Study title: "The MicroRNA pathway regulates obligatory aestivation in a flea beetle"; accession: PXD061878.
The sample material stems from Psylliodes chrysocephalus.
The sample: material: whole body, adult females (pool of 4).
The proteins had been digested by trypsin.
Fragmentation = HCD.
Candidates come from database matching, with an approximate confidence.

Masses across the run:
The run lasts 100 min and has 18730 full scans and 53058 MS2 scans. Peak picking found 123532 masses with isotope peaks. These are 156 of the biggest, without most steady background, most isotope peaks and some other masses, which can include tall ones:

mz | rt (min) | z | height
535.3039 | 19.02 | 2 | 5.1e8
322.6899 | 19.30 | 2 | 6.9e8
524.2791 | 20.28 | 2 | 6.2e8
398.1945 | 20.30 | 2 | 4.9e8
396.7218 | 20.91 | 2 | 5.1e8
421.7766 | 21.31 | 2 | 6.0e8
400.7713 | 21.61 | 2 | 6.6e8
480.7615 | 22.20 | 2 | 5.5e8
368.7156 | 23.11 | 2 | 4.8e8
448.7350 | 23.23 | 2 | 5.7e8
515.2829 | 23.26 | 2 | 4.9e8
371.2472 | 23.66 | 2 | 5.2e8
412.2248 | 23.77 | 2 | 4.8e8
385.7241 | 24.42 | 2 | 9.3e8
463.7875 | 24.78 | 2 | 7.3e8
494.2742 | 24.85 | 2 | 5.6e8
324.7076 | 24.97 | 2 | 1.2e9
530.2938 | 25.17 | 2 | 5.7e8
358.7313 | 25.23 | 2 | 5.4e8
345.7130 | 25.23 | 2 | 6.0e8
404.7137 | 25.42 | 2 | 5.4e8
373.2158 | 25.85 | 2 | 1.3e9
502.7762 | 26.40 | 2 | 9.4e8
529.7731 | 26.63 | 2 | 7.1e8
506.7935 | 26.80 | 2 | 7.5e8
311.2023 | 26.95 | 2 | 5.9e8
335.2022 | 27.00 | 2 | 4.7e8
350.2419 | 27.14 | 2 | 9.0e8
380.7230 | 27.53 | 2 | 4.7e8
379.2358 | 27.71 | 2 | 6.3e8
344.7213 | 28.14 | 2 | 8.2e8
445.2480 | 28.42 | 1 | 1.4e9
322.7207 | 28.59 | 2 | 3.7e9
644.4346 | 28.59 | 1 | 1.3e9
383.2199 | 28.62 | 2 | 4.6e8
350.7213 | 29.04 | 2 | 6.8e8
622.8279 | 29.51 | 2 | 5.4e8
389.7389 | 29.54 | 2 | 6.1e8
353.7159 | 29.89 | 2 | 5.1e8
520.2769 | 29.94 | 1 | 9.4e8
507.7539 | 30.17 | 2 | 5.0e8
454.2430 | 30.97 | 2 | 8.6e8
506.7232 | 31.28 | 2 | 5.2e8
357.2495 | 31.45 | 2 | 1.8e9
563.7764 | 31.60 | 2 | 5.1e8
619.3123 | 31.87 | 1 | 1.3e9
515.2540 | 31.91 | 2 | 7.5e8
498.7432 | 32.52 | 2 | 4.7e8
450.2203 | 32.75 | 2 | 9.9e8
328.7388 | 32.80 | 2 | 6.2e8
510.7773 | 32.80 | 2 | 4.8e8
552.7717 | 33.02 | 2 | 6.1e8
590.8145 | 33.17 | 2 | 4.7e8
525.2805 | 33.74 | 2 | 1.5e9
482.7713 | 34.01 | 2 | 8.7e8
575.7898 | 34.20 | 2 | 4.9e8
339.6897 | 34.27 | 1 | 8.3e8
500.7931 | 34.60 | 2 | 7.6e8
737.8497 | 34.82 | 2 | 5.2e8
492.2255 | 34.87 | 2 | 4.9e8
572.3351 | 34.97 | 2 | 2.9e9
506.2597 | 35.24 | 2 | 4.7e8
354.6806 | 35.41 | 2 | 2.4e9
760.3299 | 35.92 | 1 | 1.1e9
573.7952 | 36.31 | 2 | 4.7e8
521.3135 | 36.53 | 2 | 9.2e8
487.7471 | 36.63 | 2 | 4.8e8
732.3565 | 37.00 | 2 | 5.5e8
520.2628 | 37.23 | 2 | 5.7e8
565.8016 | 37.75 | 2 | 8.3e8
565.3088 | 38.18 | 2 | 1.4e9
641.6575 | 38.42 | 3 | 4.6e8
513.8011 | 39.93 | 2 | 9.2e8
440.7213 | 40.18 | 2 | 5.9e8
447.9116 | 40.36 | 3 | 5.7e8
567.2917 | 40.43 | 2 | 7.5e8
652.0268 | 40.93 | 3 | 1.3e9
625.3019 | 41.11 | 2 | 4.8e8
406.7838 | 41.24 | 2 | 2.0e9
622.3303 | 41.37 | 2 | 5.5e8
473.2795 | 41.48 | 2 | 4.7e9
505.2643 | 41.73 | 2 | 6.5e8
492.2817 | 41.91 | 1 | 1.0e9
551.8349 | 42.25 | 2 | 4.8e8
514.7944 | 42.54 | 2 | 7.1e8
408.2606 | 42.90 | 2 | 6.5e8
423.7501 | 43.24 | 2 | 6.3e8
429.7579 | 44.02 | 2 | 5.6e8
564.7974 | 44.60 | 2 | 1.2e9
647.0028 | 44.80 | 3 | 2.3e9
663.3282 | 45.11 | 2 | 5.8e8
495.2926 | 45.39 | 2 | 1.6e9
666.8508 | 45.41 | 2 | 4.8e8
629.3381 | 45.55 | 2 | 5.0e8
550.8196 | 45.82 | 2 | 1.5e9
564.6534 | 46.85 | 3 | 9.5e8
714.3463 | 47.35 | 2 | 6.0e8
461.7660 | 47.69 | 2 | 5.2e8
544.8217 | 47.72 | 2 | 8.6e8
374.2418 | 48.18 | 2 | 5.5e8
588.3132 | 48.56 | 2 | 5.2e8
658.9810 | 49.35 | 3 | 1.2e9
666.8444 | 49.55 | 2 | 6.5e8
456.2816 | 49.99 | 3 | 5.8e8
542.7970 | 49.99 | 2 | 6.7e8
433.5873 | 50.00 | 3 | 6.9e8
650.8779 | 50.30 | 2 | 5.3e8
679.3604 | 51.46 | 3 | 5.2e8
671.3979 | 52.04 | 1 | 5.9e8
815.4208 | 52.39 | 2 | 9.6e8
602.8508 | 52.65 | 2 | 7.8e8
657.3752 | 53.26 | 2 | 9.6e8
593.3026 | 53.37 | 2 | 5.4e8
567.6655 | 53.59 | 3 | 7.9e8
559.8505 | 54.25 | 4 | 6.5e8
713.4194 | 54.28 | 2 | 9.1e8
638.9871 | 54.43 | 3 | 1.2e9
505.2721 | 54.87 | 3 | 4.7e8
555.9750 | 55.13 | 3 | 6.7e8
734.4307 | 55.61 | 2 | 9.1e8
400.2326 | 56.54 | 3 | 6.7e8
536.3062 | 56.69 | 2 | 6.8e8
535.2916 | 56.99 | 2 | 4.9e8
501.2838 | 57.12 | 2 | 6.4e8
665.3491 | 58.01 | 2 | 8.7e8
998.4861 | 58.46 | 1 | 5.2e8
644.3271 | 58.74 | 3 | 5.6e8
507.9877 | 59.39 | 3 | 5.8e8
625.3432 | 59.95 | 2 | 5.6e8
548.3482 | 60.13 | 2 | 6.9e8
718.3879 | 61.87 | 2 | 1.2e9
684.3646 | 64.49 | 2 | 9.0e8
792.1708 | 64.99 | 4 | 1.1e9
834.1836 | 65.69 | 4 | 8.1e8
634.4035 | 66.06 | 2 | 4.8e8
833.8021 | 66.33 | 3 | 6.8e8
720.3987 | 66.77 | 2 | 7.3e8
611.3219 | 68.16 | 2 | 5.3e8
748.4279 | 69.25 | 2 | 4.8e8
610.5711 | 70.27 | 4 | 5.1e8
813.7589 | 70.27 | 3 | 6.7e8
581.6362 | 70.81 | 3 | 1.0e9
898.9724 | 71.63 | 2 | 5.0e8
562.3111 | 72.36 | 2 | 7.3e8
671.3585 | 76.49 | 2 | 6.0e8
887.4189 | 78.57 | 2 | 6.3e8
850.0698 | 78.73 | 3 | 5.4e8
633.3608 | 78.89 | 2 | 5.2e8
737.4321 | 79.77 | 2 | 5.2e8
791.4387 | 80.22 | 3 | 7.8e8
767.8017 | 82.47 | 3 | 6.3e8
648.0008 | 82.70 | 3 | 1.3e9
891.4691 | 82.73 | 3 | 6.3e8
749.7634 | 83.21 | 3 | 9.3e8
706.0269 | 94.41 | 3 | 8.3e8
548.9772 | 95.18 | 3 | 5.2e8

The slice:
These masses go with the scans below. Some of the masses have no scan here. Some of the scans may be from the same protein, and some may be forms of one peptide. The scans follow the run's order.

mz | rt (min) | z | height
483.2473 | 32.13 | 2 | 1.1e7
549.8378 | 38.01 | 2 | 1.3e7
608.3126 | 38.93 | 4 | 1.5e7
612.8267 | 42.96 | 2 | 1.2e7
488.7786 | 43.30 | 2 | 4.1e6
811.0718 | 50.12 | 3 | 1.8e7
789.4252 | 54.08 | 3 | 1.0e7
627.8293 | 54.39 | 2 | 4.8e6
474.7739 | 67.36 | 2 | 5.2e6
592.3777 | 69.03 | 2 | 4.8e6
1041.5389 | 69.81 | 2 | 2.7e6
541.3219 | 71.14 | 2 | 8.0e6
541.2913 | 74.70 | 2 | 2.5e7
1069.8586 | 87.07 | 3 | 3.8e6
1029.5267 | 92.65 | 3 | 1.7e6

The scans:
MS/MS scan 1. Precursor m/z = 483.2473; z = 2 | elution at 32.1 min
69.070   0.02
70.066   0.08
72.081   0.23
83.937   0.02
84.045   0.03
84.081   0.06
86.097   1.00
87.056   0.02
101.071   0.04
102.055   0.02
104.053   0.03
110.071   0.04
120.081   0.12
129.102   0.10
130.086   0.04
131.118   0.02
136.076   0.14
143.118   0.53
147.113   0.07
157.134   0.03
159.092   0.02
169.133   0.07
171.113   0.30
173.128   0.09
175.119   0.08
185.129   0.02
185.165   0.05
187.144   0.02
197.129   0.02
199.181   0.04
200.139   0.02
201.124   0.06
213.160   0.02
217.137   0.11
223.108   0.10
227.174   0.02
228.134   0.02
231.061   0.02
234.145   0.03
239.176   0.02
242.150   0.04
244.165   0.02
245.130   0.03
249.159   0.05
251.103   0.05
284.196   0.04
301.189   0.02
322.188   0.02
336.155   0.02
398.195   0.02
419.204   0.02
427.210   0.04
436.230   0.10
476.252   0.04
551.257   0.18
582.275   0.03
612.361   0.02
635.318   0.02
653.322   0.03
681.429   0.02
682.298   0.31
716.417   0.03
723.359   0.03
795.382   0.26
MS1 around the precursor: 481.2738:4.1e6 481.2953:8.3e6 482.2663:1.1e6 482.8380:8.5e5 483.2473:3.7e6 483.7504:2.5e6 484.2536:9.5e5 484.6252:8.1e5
Proposed peptide: AVIMDNFR - confident, 99%
Source protein: Enoyl-CoA hydratase (PSYICH_LOCUS9402, A0A9P0D2G0)
Identified fragments:
69.070   0.02 = unassigned
70.066   0.08 = unassigned
72.081   0.23 = immonium V
83.937   0.02 = unassigned
84.045   0.03 = unassigned
84.081   0.06 = unassigned
86.097   1.00 = immonium L/I
87.056   0.02 = immonium N
101.071   0.04 = unassigned
102.055   0.02 = unassigned
104.053   0.03 = immonium M
110.071   0.04 = unassigned
120.081   0.12 = immonium F
129.102   0.10 = unassigned
130.086   0.04 = unassigned
131.118   0.02 = unassigned
136.076   0.14 = unassigned
143.118   0.53 = a2
147.113   0.07 = unassigned
157.134   0.03 = unassigned
159.092   0.02 = unassigned
169.133   0.07 = unassigned
171.113   0.30 = b2
173.128   0.09 = unassigned
175.119   0.08 = y1
185.129   0.02 = unassigned
185.165   0.05 = internal VI-CO
187.144   0.02 = unassigned
197.129   0.02 = unassigned
199.181   0.04 = unassigned
200.139   0.02 = unassigned
201.124   0.06 = unassigned
213.160   0.02 = internal VI
217.137   0.11 = internal IM-CO
223.108   0.10 = unassigned
227.174   0.02 = unassigned
228.134   0.02 = unassigned
231.061   0.02 = unassigned
234.145   0.03 = unassigned
239.176   0.02 = unassigned
242.150   0.04 = unassigned
244.165   0.02 = unassigned
245.130   0.03 = internal IM
249.159   0.05 = unassigned
251.103   0.05 = unassigned
284.196   0.04 = b3
301.189   0.02 = unassigned
322.188   0.02 = y2
336.155   0.02 = unassigned
398.195   0.02 = y6++
419.204   0.02 = y3-NH3
427.210   0.04 = unassigned
436.230   0.10 = y3
476.252   0.04 = unassigned
551.257   0.18 = y4
582.275   0.03 = unassigned
612.361   0.02 = unassigned
635.318   0.02 = unassigned
653.322   0.03 = unassigned
681.429   0.02 = unassigned
682.298   0.31 = y5
716.417   0.03 = unassigned
723.359   0.03 = unassigned
795.382   0.26 = y6

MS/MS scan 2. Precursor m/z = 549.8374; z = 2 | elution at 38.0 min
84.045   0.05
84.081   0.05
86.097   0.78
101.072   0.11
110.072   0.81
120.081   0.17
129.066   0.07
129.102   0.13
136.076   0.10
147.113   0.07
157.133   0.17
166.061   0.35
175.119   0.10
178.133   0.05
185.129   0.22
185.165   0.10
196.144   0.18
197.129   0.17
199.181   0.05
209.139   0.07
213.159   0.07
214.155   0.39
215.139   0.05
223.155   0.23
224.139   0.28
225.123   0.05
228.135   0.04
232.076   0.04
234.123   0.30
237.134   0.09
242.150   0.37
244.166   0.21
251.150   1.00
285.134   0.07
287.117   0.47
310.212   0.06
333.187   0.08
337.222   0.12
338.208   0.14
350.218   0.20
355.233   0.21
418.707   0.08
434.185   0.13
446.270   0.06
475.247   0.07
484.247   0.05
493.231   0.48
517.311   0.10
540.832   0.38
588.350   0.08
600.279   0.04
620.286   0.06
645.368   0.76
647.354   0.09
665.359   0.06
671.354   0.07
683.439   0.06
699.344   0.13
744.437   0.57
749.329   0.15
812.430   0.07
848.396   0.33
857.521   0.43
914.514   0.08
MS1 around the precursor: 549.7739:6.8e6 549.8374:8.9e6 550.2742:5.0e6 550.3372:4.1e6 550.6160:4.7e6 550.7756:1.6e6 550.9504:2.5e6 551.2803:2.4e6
Proposed peptide: QLIVGAALGTR - confident, 99%
Source protein: Inosine-5'-monophosphate dehydrogenase (PSYICH_LOCUS4402, A0A9P0CPT9)
Identified fragments:
84.045   0.05 = immonium Q-NH3
84.081   0.05 = unassigned
86.097   0.78 = immonium L/I
101.072   0.11 = a1
110.072   0.81 = unassigned
120.081   0.17 = unassigned
129.066   0.07 = unassigned
129.102   0.13 = unassigned
136.076   0.10 = unassigned
147.113   0.07 = unassigned
157.133   0.17 = unassigned
166.061   0.35 = unassigned
175.119   0.10 = y1
178.133   0.05 = unassigned
185.129   0.22 = unassigned
185.165   0.10 = unassigned
196.144   0.18 = unassigned
197.129   0.17 = unassigned
199.181   0.05 = unassigned
209.139   0.07 = unassigned
213.159   0.07 = unassigned
214.155   0.39 = a2
215.139   0.05 = unassigned
223.155   0.23 = unassigned
224.139   0.28 = b2-H2O
225.123   0.05 = b2-NH3
228.135   0.04 = internal VGA
232.076   0.04 = unassigned
234.123   0.30 = unassigned
237.134   0.09 = unassigned
242.150   0.37 = b2
244.166   0.21 = unassigned
251.150   1.00 = unassigned
285.134   0.07 = unassigned
287.117   0.47 = unassigned
310.212   0.06 = unassigned
333.187   0.08 = y3
337.222   0.12 = b3-H2O
338.208   0.14 = b3-NH3
350.218   0.20 = unassigned
355.233   0.21 = b3
418.707   0.08 = unassigned
434.185   0.13 = unassigned
446.270   0.06 = y4
475.247   0.07 = unassigned
484.247   0.05 = unassigned
493.231   0.48 = unassigned
517.311   0.10 = y5
540.832   0.38 = precursor-H2O++
588.350   0.08 = y6
600.279   0.04 = unassigned
620.286   0.06 = unassigned
645.368   0.76 = y7
647.354   0.09 = unassigned
665.359   0.06 = unassigned
671.354   0.07 = unassigned
683.439   0.06 = unassigned
699.344   0.13 = unassigned
744.437   0.57 = y8
749.329   0.15 = unassigned
812.430   0.07 = unassigned
848.396   0.33 = unassigned
857.521   0.43 = y9
914.514   0.08 = unassigned

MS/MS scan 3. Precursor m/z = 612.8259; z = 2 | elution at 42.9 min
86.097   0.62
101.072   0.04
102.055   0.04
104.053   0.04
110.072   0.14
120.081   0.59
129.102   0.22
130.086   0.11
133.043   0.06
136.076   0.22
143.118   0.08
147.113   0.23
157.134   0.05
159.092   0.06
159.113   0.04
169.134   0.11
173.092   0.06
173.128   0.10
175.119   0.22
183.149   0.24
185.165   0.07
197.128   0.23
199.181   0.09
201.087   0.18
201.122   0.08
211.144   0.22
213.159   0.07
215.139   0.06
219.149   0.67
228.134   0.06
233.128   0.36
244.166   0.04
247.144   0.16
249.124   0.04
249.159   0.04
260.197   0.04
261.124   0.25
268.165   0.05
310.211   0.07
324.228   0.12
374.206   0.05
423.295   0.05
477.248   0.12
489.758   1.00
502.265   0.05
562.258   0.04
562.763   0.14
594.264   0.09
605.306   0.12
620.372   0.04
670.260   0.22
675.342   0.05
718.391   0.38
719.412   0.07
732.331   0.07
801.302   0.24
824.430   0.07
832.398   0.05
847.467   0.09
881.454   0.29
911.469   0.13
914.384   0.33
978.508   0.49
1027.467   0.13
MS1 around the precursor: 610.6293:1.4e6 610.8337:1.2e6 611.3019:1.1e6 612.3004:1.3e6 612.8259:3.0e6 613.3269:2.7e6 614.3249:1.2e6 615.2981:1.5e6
Proposed peptide: FVPYLQC(cam)GIK - confident, 99%
Source protein: Inosine-5'-monophosphate dehydrogenase (PSYICH_LOCUS4402, A0A9P0CPT9)
Identified fragments:
86.097   0.62 = immonium L/I
101.072   0.04 = immonium Q
102.055   0.04 = unassigned
104.053   0.04 = unassigned
110.072   0.14 = unassigned
120.081   0.59 = immonium F
129.102   0.22 = y1-H2O
130.086   0.11 = y1-NH3
133.043   0.06 = immonium C(cam)
136.076   0.22 = immonium Y
143.118   0.08 = unassigned
147.113   0.23 = y1
157.134   0.05 = unassigned
159.092   0.06 = unassigned
159.113   0.04 = unassigned
169.134   0.11 = internal VP-CO
173.092   0.06 = unassigned
173.128   0.10 = unassigned
175.119   0.22 = unassigned
183.149   0.24 = unassigned
185.165   0.07 = unassigned
197.128   0.23 = internal VP
199.181   0.09 = unassigned
201.087   0.18 = unassigned
201.122   0.08 = unassigned
211.144   0.22 = unassigned
213.159   0.07 = unassigned
215.139   0.06 = unassigned
219.149   0.67 = a2
228.134   0.06 = unassigned
233.128   0.36 = internal PY-CO
244.166   0.04 = unassigned
247.144   0.16 = b2
249.124   0.04 = unassigned
249.159   0.04 = unassigned
260.197   0.04 = y2
261.124   0.25 = internal PY
268.165   0.05 = unassigned
310.211   0.07 = unassigned
324.228   0.12 = unassigned
374.206   0.05 = internal PYL
423.295   0.05 = unassigned
477.248   0.12 = y4
489.758   1.00 = y8++
502.265   0.05 = internal PYLQ
562.258   0.04 = unassigned
562.763   0.14 = unassigned
594.264   0.09 = unassigned
605.306   0.12 = y5
620.372   0.04 = unassigned
670.260   0.22 = unassigned
675.342   0.05 = unassigned
718.391   0.38 = y6
719.412   0.07 = unassigned
732.331   0.07 = unassigned
801.302   0.24 = unassigned
824.430   0.07 = unassigned
832.398   0.05 = unassigned
847.467   0.09 = unassigned
881.454   0.29 = y7
911.469   0.13 = unassigned
914.384   0.33 = unassigned
978.508   0.49 = y8
1027.467   0.13 = unassigned

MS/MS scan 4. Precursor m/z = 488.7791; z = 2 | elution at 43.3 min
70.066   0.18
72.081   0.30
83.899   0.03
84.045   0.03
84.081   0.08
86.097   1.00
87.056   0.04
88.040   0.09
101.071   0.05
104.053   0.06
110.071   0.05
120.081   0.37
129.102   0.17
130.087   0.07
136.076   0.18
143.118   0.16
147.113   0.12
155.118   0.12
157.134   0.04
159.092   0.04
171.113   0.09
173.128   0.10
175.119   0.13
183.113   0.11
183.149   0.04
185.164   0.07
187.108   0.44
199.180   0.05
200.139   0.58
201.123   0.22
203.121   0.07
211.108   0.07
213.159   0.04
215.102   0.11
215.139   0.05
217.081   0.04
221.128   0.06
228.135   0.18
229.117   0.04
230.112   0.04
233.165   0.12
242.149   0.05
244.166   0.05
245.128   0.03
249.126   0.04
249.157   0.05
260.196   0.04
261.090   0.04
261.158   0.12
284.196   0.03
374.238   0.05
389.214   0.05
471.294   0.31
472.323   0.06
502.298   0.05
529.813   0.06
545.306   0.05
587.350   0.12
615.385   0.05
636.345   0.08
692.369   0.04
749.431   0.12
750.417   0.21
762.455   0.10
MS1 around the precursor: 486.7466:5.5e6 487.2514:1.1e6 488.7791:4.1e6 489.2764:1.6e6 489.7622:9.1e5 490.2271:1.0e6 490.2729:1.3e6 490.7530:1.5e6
Proposed peptide: DVFLQINK - probable, 90%
Source protein: Enoyl-CoA hydratase (PSYICH_LOCUS9402, A0A9P0D2G0)
Identified fragments:
70.066   0.18 = unassigned
72.081   0.30 = immonium V
83.899   0.03 = unassigned
84.045   0.03 = immonium Q-NH3
84.081   0.08 = immonium K-NH3
86.097   1.00 = immonium L/I
87.056   0.04 = immonium N
88.040   0.09 = a1
101.071   0.05 = immonium Q
104.053   0.06 = unassigned
110.071   0.05 = unassigned
120.081   0.37 = immonium F
129.102   0.17 = y1-H2O
130.087   0.07 = y1-NH3
136.076   0.18 = unassigned
143.118   0.16 = unassigned
147.113   0.12 = y1
155.118   0.12 = unassigned
157.134   0.04 = unassigned
159.092   0.04 = unassigned
171.113   0.09 = unassigned
173.128   0.10 = unassigned
175.119   0.13 = unassigned
183.113   0.11 = unassigned
183.149   0.04 = unassigned
185.164   0.07 = unassigned
187.108   0.44 = a2
199.180   0.05 = unassigned
200.139   0.58 = unassigned
201.123   0.22 = unassigned
203.121   0.07 = unassigned
211.108   0.07 = unassigned
213.159   0.04 = unassigned
215.102   0.11 = b2
215.139   0.05 = unassigned
217.081   0.04 = unassigned
221.128   0.06 = unassigned
228.135   0.18 = unassigned
229.117   0.04 = unassigned
230.112   0.04 = unassigned
233.165   0.12 = unassigned
242.149   0.05 = unassigned
244.166   0.05 = unassigned
245.128   0.03 = unassigned
249.126   0.04 = unassigned
249.157   0.05 = unassigned
260.196   0.04 = unassigned
261.090   0.04 = unassigned
261.158   0.12 = y2
284.196   0.03 = unassigned
374.238   0.05 = y3
389.214   0.05 = unassigned
471.294   0.31 = unassigned
472.323   0.06 = unassigned
502.298   0.05 = y4
529.813   0.06 = unassigned
545.306   0.05 = unassigned
587.350   0.12 = unassigned
615.385   0.05 = y5
636.345   0.08 = unassigned
692.369   0.04 = unassigned
749.431   0.12 = unassigned
750.417   0.21 = unassigned
762.455   0.10 = y6

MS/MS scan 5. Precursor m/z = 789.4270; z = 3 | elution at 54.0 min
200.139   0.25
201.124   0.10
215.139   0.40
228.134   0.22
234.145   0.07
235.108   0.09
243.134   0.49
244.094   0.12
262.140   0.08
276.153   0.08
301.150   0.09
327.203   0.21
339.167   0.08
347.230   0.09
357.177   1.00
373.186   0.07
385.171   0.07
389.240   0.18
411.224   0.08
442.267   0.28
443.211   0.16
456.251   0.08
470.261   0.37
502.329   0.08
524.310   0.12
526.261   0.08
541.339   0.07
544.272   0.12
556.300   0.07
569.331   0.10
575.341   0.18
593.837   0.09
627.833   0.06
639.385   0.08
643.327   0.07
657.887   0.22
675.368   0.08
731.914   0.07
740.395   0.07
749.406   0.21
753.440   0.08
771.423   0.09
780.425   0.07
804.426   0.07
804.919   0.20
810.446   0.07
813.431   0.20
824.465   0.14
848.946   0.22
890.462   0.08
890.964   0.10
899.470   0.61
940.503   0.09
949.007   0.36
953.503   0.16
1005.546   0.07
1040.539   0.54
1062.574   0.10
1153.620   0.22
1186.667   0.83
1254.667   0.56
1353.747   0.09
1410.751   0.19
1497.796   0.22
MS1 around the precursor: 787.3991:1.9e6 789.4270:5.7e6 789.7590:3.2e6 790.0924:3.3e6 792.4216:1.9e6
Proposed peptide: LENLVTAQSGVTLSEANHILEK - confident, 99%
Source protein: Inosine-5'-monophosphate dehydrogenase (PSYICH_LOCUS4402, A0A9P0CPT9)
Identified fragments:
200.139   0.25 = internal NL-CO
201.124   0.10 = internal VT
215.139   0.40 = a2
228.134   0.22 = internal NL
234.145   0.07 = unassigned
235.108   0.09 = unassigned
243.134   0.49 = b2
244.094   0.12 = internal EN
262.140   0.08 = unassigned
276.153   0.08 = y2
301.150   0.09 = internal TAQ
327.203   0.21 = internal NLV
339.167   0.08 = b3-H2O
347.230   0.09 = unassigned
357.177   1.00 = b3
373.186   0.07 = unassigned
385.171   0.07 = unassigned
389.240   0.18 = y3
411.224   0.08 = unassigned
442.267   0.28 = a4
443.211   0.16 = unassigned
456.251   0.08 = unassigned
470.261   0.37 = b4
502.329   0.08 = y4
524.310   0.12 = unassigned
526.261   0.08 = unassigned
541.339   0.07 = a5
544.272   0.12 = unassigned
556.300   0.07 = unassigned
569.331   0.10 = b5
575.341   0.18 = unassigned
593.837   0.09 = unassigned
627.833   0.06 = y11++
639.385   0.08 = y5
643.327   0.07 = unassigned
657.887   0.22 = unassigned
675.368   0.08 = unassigned
731.914   0.07 = unassigned
740.395   0.07 = y14-H2O++
749.406   0.21 = y14++
753.440   0.08 = y6
771.423   0.09 = unassigned
780.425   0.07 = unassigned
804.426   0.07 = y15-H2O++
804.919   0.20 = y15-NH3++
810.446   0.07 = unassigned
813.431   0.20 = y15++
824.465   0.14 = y7
848.946   0.22 = y16++
890.462   0.08 = y17-H2O++
890.964   0.10 = y17-NH3++
899.470   0.61 = y17++
940.503   0.09 = y18-NH3++
949.007   0.36 = y18++
953.503   0.16 = y8
1005.546   0.07 = y19++
1040.539   0.54 = y9
1062.574   0.10 = y20++
1153.620   0.22 = y10
1186.667   0.83 = unassigned
1254.667   0.56 = y11
1353.747   0.09 = y12
1410.751   0.19 = y13
1497.796   0.22 = y14

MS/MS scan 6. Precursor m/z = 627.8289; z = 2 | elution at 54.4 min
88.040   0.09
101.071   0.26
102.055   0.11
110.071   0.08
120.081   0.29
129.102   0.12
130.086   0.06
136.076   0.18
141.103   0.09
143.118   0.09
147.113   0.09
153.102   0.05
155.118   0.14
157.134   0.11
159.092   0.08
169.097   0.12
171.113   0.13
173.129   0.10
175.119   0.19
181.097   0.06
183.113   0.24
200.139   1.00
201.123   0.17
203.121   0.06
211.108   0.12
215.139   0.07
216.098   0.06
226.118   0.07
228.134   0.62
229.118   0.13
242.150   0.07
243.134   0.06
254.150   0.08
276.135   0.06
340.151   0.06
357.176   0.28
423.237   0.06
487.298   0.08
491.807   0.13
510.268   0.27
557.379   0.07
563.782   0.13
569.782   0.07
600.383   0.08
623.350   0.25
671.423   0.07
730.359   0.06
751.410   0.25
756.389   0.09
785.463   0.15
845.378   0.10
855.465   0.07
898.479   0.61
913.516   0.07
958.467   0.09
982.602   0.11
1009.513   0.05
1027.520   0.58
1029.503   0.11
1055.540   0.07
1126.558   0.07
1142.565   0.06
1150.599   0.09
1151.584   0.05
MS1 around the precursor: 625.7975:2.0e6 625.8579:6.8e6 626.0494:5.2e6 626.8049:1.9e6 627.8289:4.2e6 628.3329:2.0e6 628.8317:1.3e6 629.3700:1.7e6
Proposed peptide: NLEFQLSTFR - confident, 99%
Source protein: Peroxisomal membrane protein 11B (PSYICH_LOCUS12432, A0A9P0D020)
Identified fragments:
88.040   0.09 = unassigned
101.071   0.26 = immonium Q
102.055   0.11 = immonium E
110.071   0.08 = unassigned
120.081   0.29 = immonium F
129.102   0.12 = unassigned
130.086   0.06 = unassigned
136.076   0.18 = unassigned
141.103   0.09 = unassigned
143.118   0.09 = unassigned
147.113   0.09 = unassigned
153.102   0.05 = unassigned
155.118   0.14 = unassigned
157.134   0.11 = unassigned
159.092   0.08 = unassigned
169.097   0.12 = unassigned
171.113   0.13 = unassigned
173.129   0.10 = internal LS-CO
175.119   0.19 = y1
181.097   0.06 = unassigned
183.113   0.24 = internal LS-H2O
200.139   1.00 = a2
201.123   0.17 = internal LS
203.121   0.06 = unassigned
211.108   0.12 = b2-NH3
215.139   0.07 = internal LE-CO
216.098   0.06 = unassigned
226.118   0.07 = unassigned
228.134   0.62 = b2
229.118   0.13 = unassigned
242.150   0.07 = internal QL
243.134   0.06 = internal LE
254.150   0.08 = unassigned
276.135   0.06 = internal FQ
340.151   0.06 = b3-NH3
357.176   0.28 = b3
423.237   0.06 = y3
487.298   0.08 = unassigned
491.807   0.13 = unassigned
510.268   0.27 = y4
557.379   0.07 = unassigned
563.782   0.13 = unassigned
569.782   0.07 = unassigned
600.383   0.08 = unassigned
623.350   0.25 = y5
671.423   0.07 = unassigned
730.359   0.06 = unassigned
751.410   0.25 = y6
756.389   0.09 = unassigned
785.463   0.15 = unassigned
845.378   0.10 = unassigned
855.465   0.07 = unassigned
898.479   0.61 = y7
913.516   0.07 = unassigned
958.467   0.09 = unassigned
982.602   0.11 = unassigned
1009.513   0.05 = y8-H2O
1027.520   0.58 = y8
1029.503   0.11 = unassigned
1055.540   0.07 = unassigned
1126.558   0.07 = unassigned
1142.565   0.06 = unassigned
1150.599   0.09 = unassigned
1151.584   0.05 = unassigned

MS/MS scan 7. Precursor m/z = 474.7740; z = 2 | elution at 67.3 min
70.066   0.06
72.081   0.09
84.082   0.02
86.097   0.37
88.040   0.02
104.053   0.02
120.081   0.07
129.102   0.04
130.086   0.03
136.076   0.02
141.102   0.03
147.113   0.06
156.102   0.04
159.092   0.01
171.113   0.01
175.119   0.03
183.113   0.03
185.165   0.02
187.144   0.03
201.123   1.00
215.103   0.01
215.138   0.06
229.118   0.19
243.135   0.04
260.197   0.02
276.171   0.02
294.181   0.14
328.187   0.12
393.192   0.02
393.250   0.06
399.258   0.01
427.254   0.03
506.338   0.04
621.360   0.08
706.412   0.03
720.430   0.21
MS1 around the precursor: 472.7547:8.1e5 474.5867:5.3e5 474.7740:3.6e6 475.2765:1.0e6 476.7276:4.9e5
Proposed peptide: DIVDIVFK - confident, 99%
Source protein: Peroxisomal membrane protein 11B (PSYICH_LOCUS12432, A0A9P0D020)
Identified fragments:
70.066   0.06 = unassigned
72.081   0.09 = immonium V
84.082   0.02 = immonium K-NH3
86.097   0.37 = immonium L/I
88.040   0.02 = a1
104.053   0.02 = unassigned
120.081   0.07 = immonium F
129.102   0.04 = y1-H2O
130.086   0.03 = y1-NH3
136.076   0.02 = unassigned
141.102   0.03 = unassigned
147.113   0.06 = y1
156.102   0.04 = unassigned
159.092   0.01 = unassigned
171.113   0.01 = unassigned
175.119   0.03 = unassigned
183.113   0.03 = unassigned
185.165   0.02 = unassigned
187.144   0.03 = unassigned
201.123   1.00 = a2
215.103   0.01 = internal VD
215.138   0.06 = unassigned
229.118   0.19 = b2
243.135   0.04 = unassigned
260.197   0.02 = unassigned
276.171   0.02 = y2-H2O
294.181   0.14 = y2
328.187   0.12 = b3
393.192   0.02 = unassigned
393.250   0.06 = y3
399.258   0.01 = unassigned
427.254   0.03 = internal VDIV
506.338   0.04 = y4
621.360   0.08 = y5
706.412   0.03 = unassigned
720.430   0.21 = y6

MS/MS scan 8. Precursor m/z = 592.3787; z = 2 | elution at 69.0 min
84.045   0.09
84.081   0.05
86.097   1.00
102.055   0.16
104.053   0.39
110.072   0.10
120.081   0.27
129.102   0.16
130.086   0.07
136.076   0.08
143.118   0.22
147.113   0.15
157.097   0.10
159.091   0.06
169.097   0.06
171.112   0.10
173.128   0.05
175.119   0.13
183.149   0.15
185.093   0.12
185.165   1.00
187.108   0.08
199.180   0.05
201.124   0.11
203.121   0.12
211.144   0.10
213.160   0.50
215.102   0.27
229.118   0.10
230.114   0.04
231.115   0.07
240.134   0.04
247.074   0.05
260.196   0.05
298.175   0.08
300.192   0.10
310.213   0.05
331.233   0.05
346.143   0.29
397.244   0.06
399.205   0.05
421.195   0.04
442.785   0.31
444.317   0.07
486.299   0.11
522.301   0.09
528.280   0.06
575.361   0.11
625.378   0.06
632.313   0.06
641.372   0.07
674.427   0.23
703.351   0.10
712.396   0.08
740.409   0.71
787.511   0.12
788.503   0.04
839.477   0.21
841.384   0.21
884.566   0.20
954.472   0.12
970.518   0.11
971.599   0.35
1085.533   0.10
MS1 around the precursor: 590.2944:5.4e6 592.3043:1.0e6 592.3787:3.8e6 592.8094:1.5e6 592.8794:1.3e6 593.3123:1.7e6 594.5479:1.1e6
Proposed peptide: VISPIVMLAIK - confident, 99%
Source protein: AP-3 complex subunit beta (PSYICH_LOCUS4400, A0A9P0CRX3)
Identified fragments:
84.045   0.09 = unassigned
84.081   0.05 = immonium K-NH3
86.097   1.00 = immonium L/I
102.055   0.16 = unassigned
104.053   0.39 = immonium M
110.072   0.10 = unassigned
120.081   0.27 = unassigned
129.102   0.16 = y1-H2O
130.086   0.07 = y1-NH3
136.076   0.08 = unassigned
143.118   0.22 = unassigned
147.113   0.15 = y1
157.097   0.10 = internal SP-CO
159.091   0.06 = unassigned
169.097   0.06 = unassigned
171.112   0.10 = unassigned
173.128   0.05 = internal IS-CO
175.119   0.13 = unassigned
183.149   0.15 = internal PI-CO
185.093   0.12 = internal SP
185.165   1.00 = a2
187.108   0.08 = unassigned
199.180   0.05 = unassigned
201.124   0.11 = internal IS
203.121   0.12 = internal VM-CO
211.144   0.10 = internal PI
213.160   0.50 = b2
215.102   0.27 = unassigned
229.118   0.10 = unassigned
230.114   0.04 = unassigned
231.115   0.07 = internal VM
240.134   0.04 = unassigned
247.074   0.05 = unassigned
260.196   0.05 = y2
298.175   0.08 = internal ISP
300.192   0.10 = b3
310.213   0.05 = internal PIV
331.233   0.05 = y3
346.143   0.29 = unassigned
397.244   0.06 = b4
399.205   0.05 = unassigned
421.195   0.04 = unassigned
442.785   0.31 = y8++
444.317   0.07 = y4
486.299   0.11 = y9++
522.301   0.09 = unassigned
528.280   0.06 = unassigned
575.361   0.11 = y5
625.378   0.06 = internal PIVMLA
632.313   0.06 = unassigned
641.372   0.07 = unassigned
674.427   0.23 = y6
703.351   0.10 = unassigned
712.396   0.08 = unassigned
740.409   0.71 = unassigned
787.511   0.12 = y7
788.503   0.04 = unassigned
839.477   0.21 = unassigned
841.384   0.21 = unassigned
884.566   0.20 = y8
954.472   0.12 = unassigned
970.518   0.11 = unassigned
971.599   0.35 = y9
1085.533   0.10 = unassigned
Probable second peptide in the scan: VDMVFASFIR, charge 2, m/z 592.81; its peaks: 175.119: y1 | 215.102: b2 | 346.143: b3 | 522.301: y4 | 740.409: y6 | 839.477: y7 | 970.518: y8

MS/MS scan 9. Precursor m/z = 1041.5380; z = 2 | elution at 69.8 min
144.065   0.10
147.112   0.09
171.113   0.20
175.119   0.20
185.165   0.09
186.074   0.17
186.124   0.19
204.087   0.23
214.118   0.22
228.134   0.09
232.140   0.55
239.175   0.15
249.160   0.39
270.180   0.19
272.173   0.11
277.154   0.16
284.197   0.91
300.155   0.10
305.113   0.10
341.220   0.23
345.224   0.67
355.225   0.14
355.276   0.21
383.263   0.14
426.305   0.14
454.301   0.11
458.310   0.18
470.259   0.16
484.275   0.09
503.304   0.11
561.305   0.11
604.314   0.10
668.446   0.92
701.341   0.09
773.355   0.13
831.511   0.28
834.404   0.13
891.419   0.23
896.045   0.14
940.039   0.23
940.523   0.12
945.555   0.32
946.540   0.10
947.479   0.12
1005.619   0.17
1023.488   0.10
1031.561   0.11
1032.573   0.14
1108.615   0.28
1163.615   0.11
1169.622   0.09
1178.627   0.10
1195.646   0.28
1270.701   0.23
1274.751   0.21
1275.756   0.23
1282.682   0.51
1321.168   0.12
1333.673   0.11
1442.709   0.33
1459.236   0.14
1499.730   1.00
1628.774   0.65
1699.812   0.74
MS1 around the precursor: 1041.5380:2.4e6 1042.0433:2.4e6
Proposed peptide: LGLVAEGC(cam)SSYNYPLILGR - confident, 99%
Source protein: Enoyl-CoA hydratase (PSYICH_LOCUS9402, A0A9P0D2G0)
Identified fragments:
144.065   0.10 = unassigned
147.112   0.09 = unassigned
171.113   0.20 = b2
175.119   0.20 = y1
185.165   0.09 = unassigned
186.074   0.17 = unassigned
186.124   0.19 = unassigned
204.087   0.23 = unassigned
214.118   0.22 = unassigned
228.134   0.09 = unassigned
232.140   0.55 = y2
239.175   0.15 = unassigned
249.160   0.39 = unassigned
270.180   0.19 = internal GLV
272.173   0.11 = unassigned
277.154   0.16 = unassigned
284.197   0.91 = b3
300.155   0.10 = internal VAE
305.113   0.10 = unassigned
341.220   0.23 = internal GLVA
345.224   0.67 = y3
355.225   0.14 = unassigned
355.276   0.21 = unassigned
383.263   0.14 = b4
426.305   0.14 = a5
454.301   0.11 = b5
458.310   0.18 = y4
470.259   0.16 = unassigned
484.275   0.09 = unassigned
503.304   0.11 = unassigned
561.305   0.11 = unassigned
604.314   0.10 = unassigned
668.446   0.92 = y6
701.341   0.09 = unassigned
773.355   0.13 = unassigned
831.511   0.28 = y7
834.404   0.13 = unassigned
891.419   0.23 = unassigned
896.045   0.14 = unassigned
940.039   0.23 = unassigned
940.523   0.12 = unassigned
945.555   0.32 = y8
946.540   0.10 = unassigned
947.479   0.12 = y17-H2O++
1005.619   0.17 = unassigned
1023.488   0.10 = unassigned
1031.561   0.11 = unassigned
1032.573   0.14 = unassigned
1108.615   0.28 = y9
1163.615   0.11 = unassigned
1169.622   0.09 = unassigned
1178.627   0.10 = y10-NH3
1195.646   0.28 = y10
1270.701   0.23 = unassigned
1274.751   0.21 = unassigned
1275.756   0.23 = unassigned
1282.682   0.51 = y11
1321.168   0.12 = unassigned
1333.673   0.11 = unassigned
1442.709   0.33 = y12
1459.236   0.14 = unassigned
1499.730   1.00 = y13
1628.774   0.65 = y14
1699.812   0.74 = y15

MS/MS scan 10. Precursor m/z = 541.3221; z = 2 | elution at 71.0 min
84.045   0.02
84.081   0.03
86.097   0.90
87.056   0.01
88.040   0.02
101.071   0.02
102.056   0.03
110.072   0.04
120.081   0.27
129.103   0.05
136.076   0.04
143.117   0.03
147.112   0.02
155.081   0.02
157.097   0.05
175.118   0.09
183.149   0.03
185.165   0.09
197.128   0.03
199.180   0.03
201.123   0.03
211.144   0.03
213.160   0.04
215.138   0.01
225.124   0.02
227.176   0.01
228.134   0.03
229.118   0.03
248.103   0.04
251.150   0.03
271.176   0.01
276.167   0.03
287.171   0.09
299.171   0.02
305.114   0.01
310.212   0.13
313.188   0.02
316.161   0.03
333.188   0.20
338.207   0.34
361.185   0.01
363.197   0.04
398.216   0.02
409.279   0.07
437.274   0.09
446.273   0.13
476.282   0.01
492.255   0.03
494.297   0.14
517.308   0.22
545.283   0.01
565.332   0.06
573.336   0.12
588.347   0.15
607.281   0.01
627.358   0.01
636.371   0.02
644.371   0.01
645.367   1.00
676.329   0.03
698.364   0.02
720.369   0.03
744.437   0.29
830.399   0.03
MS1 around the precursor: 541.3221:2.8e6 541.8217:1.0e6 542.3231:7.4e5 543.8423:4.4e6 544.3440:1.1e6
Against scan 2, this peptide measures about 17.03 Da lighter. The peaks in common include scan 2's y1, y3, y4, y5, y6, y7 and y8. Moved by the same mass: scan 2's b2 to 225.124, b3 to 338.207.
Proposed peptide: (pyro)-QLIVGAALGTR - confident, 99%
Source protein: Inosine-5'-monophosphate dehydrogenase (PSYICH_LOCUS4402, A0A9P0CPT9)
Identified fragments:
84.045   0.02 = a1
84.081   0.03 = unassigned
86.097   0.90 = immonium L/I
87.056   0.01 = unassigned
88.040   0.02 = unassigned
101.071   0.02 = immonium Q
102.056   0.03 = unassigned
110.072   0.04 = unassigned
120.081   0.27 = unassigned
129.103   0.05 = internal VG-CO
136.076   0.04 = unassigned
143.117   0.03 = unassigned
147.112   0.02 = unassigned
155.081   0.02 = unassigned
157.097   0.05 = internal VG
175.118   0.09 = y1
183.149   0.03 = unassigned
185.165   0.09 = internal IV-CO
197.128   0.03 = a2
199.180   0.03 = internal LI-CO
201.123   0.03 = unassigned
211.144   0.03 = unassigned
213.160   0.04 = internal IV
215.138   0.01 = unassigned
225.124   0.02 = b2
227.176   0.01 = internal LI
228.134   0.03 = internal VGA
229.118   0.03 = unassigned
248.103   0.04 = unassigned
251.150   0.03 = unassigned
271.176   0.01 = unassigned
276.167   0.03 = y2
287.171   0.09 = unassigned
299.171   0.02 = internal VGAA
305.114   0.01 = unassigned
310.212   0.13 = a3
313.188   0.02 = internal GAAL
316.161   0.03 = y3-NH3
333.188   0.20 = y3
338.207   0.34 = b3
361.185   0.01 = unassigned
363.197   0.04 = unassigned
398.216   0.02 = unassigned
409.279   0.07 = a4
437.274   0.09 = b4
446.273   0.13 = y4
476.282   0.01 = b5-H2O
492.255   0.03 = unassigned
494.297   0.14 = b5
517.308   0.22 = y5
545.283   0.01 = unassigned
565.332   0.06 = b6
573.336   0.12 = unassigned
588.347   0.15 = y6
607.281   0.01 = unassigned
627.358   0.01 = y7-H2O
636.371   0.02 = b7
644.371   0.01 = unassigned
645.367   1.00 = y7
676.329   0.03 = unassigned
698.364   0.02 = unassigned
720.369   0.03 = unassigned
744.437   0.29 = y8
830.399   0.03 = unassigned

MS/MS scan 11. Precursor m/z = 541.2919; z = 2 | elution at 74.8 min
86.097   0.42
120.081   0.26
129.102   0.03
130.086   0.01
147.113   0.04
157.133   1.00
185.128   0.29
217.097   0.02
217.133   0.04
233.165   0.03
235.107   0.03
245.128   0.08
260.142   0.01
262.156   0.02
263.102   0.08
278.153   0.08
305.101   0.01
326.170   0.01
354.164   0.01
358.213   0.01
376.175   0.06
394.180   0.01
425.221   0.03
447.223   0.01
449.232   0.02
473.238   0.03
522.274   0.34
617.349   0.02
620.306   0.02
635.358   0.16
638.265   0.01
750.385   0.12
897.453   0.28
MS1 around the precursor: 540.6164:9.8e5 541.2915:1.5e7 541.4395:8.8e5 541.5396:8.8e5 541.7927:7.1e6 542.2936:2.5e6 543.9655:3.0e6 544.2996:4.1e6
Proposed peptide: AIFDLPFMK - confident, 99%
Source protein: Enoyl-CoA hydratase (PSYICH_LOCUS9402, A0A9P0D2G0)
Identified fragments:
86.097   0.42 = immonium L/I
120.081   0.26 = immonium F
129.102   0.03 = y1-H2O
130.086   0.01 = y1-NH3
147.113   0.04 = y1
157.133   1.00 = a2
185.128   0.29 = b2
217.097   0.02 = unassigned
217.133   0.04 = internal PF-CO
233.165   0.03 = unassigned
235.107   0.03 = internal FD-CO
245.128   0.08 = internal PF
260.142   0.01 = y2-H2O
262.156   0.02 = unassigned
263.102   0.08 = internal FD
278.153   0.08 = y2
305.101   0.01 = unassigned
326.170   0.01 = internal DLP
354.164   0.01 = unassigned
358.213   0.01 = internal LPF
376.175   0.06 = unassigned
394.180   0.01 = unassigned
425.221   0.03 = y3
447.223   0.01 = b4
449.232   0.02 = y7++
473.238   0.03 = internal FDLP
522.274   0.34 = y4
617.349   0.02 = unassigned
620.306   0.02 = unassigned
635.358   0.16 = y5
638.265   0.01 = unassigned
750.385   0.12 = y6
897.453   0.28 = y7

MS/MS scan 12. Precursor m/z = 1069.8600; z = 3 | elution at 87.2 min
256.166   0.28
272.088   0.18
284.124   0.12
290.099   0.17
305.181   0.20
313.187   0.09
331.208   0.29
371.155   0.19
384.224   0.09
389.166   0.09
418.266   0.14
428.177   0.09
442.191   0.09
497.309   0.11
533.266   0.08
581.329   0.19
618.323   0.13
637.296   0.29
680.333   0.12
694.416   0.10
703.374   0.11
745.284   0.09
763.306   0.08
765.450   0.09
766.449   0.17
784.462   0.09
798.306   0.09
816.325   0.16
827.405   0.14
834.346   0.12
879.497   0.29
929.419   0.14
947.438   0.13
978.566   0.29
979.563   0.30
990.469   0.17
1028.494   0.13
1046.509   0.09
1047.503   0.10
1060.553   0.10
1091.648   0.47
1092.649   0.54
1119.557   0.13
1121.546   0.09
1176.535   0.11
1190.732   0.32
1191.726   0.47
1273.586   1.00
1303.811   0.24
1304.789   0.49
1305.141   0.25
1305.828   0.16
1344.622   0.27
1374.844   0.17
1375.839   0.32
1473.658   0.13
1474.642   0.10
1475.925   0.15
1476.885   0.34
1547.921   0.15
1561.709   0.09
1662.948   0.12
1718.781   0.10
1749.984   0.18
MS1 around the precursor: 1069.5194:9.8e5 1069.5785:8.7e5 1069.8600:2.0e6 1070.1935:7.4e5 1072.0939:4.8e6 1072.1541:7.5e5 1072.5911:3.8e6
Proposed peptide: ALALGASTVMMGSLLAGTSEAPGEYFFSDGVR picked at isotope +2 - probable, 90%
Source protein: Inosine-5'-monophosphate dehydrogenase (PSYICH_LOCUS4402, A0A9P0CPT9)
Identified fragments:
256.166   0.28 = b3
272.088   0.18 = unassigned
284.124   0.12 = internal PGE
290.099   0.17 = unassigned
305.181   0.20 = unassigned
313.187   0.09 = internal ALGA
331.208   0.29 = y3
371.155   0.19 = unassigned
384.224   0.09 = unassigned
389.166   0.09 = internal TSEA
418.266   0.14 = unassigned
428.177   0.09 = unassigned
442.191   0.09 = unassigned
497.309   0.11 = b6
533.266   0.08 = y5
581.329   0.19 = unassigned
618.323   0.13 = unassigned
637.296   0.29 = y11++
680.333   0.12 = y6
694.416   0.10 = unassigned
703.374   0.11 = unassigned
745.284   0.09 = unassigned
763.306   0.08 = unassigned
765.450   0.09 = unassigned
766.449   0.17 = b9-H2O
784.462   0.09 = b9
798.306   0.09 = unassigned
816.325   0.16 = unassigned
827.405   0.14 = y7
834.346   0.12 = unassigned
879.497   0.29 = unassigned
929.419   0.14 = unassigned
947.438   0.13 = unassigned
978.566   0.29 = unassigned
979.563   0.30 = unassigned
990.469   0.17 = y8
1028.494   0.13 = unassigned
1046.509   0.09 = unassigned
1047.503   0.10 = unassigned
1060.553   0.10 = unassigned
1091.648   0.47 = unassigned
1092.649   0.54 = unassigned
1119.557   0.13 = unassigned
1121.546   0.09 = unassigned
1176.535   0.11 = y10
1190.732   0.32 = unassigned
1191.726   0.47 = unassigned
1273.586   1.00 = y11
1303.811   0.24 = unassigned
1304.789   0.49 = unassigned
1305.141   0.25 = unassigned
1305.828   0.16 = unassigned
1344.622   0.27 = y12
1374.844   0.17 = unassigned
1375.839   0.32 = unassigned
1473.658   0.13 = y13
1474.642   0.10 = unassigned
1475.925   0.15 = unassigned
1476.885   0.34 = unassigned
1547.921   0.15 = unassigned
1561.709   0.09 = unassigned
1662.948   0.12 = unassigned
1718.781   0.10 = y16
1749.984   0.18 = unassigned

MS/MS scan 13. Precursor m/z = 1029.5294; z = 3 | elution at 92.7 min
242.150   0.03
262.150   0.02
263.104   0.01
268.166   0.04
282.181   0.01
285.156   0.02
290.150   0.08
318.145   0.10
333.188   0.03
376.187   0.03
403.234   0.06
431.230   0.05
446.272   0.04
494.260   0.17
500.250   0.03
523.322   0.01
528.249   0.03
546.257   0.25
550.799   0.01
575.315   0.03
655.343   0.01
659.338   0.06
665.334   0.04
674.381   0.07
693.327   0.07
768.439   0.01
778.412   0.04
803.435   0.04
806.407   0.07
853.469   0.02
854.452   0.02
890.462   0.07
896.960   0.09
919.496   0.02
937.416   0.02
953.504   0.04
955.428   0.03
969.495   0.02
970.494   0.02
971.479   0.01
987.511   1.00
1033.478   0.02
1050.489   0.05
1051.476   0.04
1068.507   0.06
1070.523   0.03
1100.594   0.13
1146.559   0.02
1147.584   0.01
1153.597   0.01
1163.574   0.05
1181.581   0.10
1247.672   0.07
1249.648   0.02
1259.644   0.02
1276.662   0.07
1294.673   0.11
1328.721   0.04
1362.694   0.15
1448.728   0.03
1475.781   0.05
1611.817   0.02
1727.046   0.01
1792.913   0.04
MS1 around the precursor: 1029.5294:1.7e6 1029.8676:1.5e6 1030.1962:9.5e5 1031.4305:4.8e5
Proposed peptide: GSGLTYNDFIILPGYIDFLPSEVELASR - confident, 99%
Source protein: Inosine-5'-monophosphate dehydrogenase (PSYICH_LOCUS4402, A0A9P0CPT9)
Identified fragments:
242.150   0.03 = unassigned
262.150   0.02 = y2
263.104   0.01 = internal DF
268.166   0.04 = internal LPG
282.181   0.01 = unassigned
285.156   0.02 = unassigned
290.150   0.08 = unassigned
318.145   0.10 = internal PGY
333.188   0.03 = y3
376.187   0.03 = internal DFI
403.234   0.06 = unassigned
431.230   0.05 = internal LPGY
446.272   0.04 = y4
494.260   0.17 = y9++
500.250   0.03 = unassigned
523.322   0.01 = unassigned
528.249   0.03 = unassigned
546.257   0.25 = internal PGYID
550.799   0.01 = y10++
575.315   0.03 = y5
655.343   0.01 = unassigned
659.338   0.06 = unassigned
665.334   0.04 = unassigned
674.381   0.07 = y6
693.327   0.07 = b7
768.439   0.01 = unassigned
778.412   0.04 = unassigned
803.435   0.04 = y7
806.407   0.07 = unassigned
853.469   0.02 = unassigned
854.452   0.02 = unassigned
890.462   0.07 = y8
896.960   0.09 = y16++
919.496   0.02 = unassigned
937.416   0.02 = b9-H2O
953.504   0.04 = y17++
955.428   0.03 = b9
969.495   0.02 = y9-H2O
970.494   0.02 = y9-NH3
971.479   0.01 = unassigned
987.511   1.00 = y9
1033.478   0.02 = unassigned
1050.489   0.05 = b10-H2O
1051.476   0.04 = b10-NH3
1068.507   0.06 = b10
1070.523   0.03 = unassigned
1100.594   0.13 = y10
1146.559   0.02 = unassigned
1147.584   0.01 = unassigned
1153.597   0.01 = a11
1163.574   0.05 = b11-H2O
1181.581   0.10 = b11
1247.672   0.07 = y11
1249.648   0.02 = unassigned
1259.644   0.02 = unassigned
1276.662   0.07 = b12-H2O
1294.673   0.11 = b12
1328.721   0.04 = unassigned
1362.694   0.15 = y12
1448.728   0.03 = b14
1475.781   0.05 = y13
1611.817   0.02 = b15
1727.046   0.01 = unassigned
1792.913   0.04 = y16

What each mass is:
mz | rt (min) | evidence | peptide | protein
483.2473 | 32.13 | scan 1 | AVIMDNFR | Enoyl-CoA hydratase (A0A9P0D2G0)
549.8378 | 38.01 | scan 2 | QLIVGAALGTR | Inosine-5'-monophosphate dehydrogenase (A0A9P0CPT9)
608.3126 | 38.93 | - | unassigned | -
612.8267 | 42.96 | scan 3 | FVPYLQC(cam)GIK | Inosine-5'-monophosphate dehydrogenase (A0A9P0CPT9)
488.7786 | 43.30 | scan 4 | DVFLQINK | Enoyl-CoA hydratase (A0A9P0D2G0)
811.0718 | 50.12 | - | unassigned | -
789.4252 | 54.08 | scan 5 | LENLVTAQSGVTLSEANHILEK | Inosine-5'-monophosphate dehydrogenase (A0A9P0CPT9)
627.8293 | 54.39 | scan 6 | NLEFQLSTFR | Peroxisomal membrane protein 11B (A0A9P0D020)
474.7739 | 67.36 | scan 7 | DIVDIVFK | Peroxisomal membrane protein 11B (A0A9P0D020)
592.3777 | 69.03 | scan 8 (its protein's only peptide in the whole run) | VISPIVMLAIK | AP-3 complex subunit beta (A0A9P0CRX3) (rests on one peptide)
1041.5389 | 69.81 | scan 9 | LGLVAEGC(cam)SSYNYPLILGR | Enoyl-CoA hydratase (A0A9P0D2G0)
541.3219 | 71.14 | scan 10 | (pyro)-QLIVGAALGTR | Inosine-5'-monophosphate dehydrogenase (A0A9P0CPT9)
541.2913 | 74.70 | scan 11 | AIFDLPFMK | Enoyl-CoA hydratase (A0A9P0D2G0)
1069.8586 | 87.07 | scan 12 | ALALGASTVMMGSLLAGTSEAPGEYFFSDGVR picked at isotope +2 | Inosine-5'-monophosphate dehydrogenase (A0A9P0CPT9)
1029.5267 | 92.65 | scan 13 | GSGLTYNDFIILPGYIDFLPSEVELASR | Inosine-5'-monophosphate dehydrogenase (A0A9P0CPT9)

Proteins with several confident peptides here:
- Scans 1, 4, 9 and 11: 4 peptides of Enoyl-CoA hydratase (PSYICH_LOCUS9402, A0A9P0D2G0). These scans cover residues 122-149 and 205-220 of its 249 residues.
- Scans 2, 3, 5, 10, 12 and 13: 5 peptides of Inosine-5'-monophosphate dehydrogenase (PSYICH_LOCUS4402, A0A9P0CPT9). These scans cover residues 43-70, 199-220, 260-270, 393-424 and 477-486 of its 535 residues.
- Scans 6 and 7: 2 peptides of Peroxisomal membrane protein 11B (PSYICH_LOCUS12432, A0A9P0D020). These scans cover residues 45-54 and 159-166 of its 230 residues.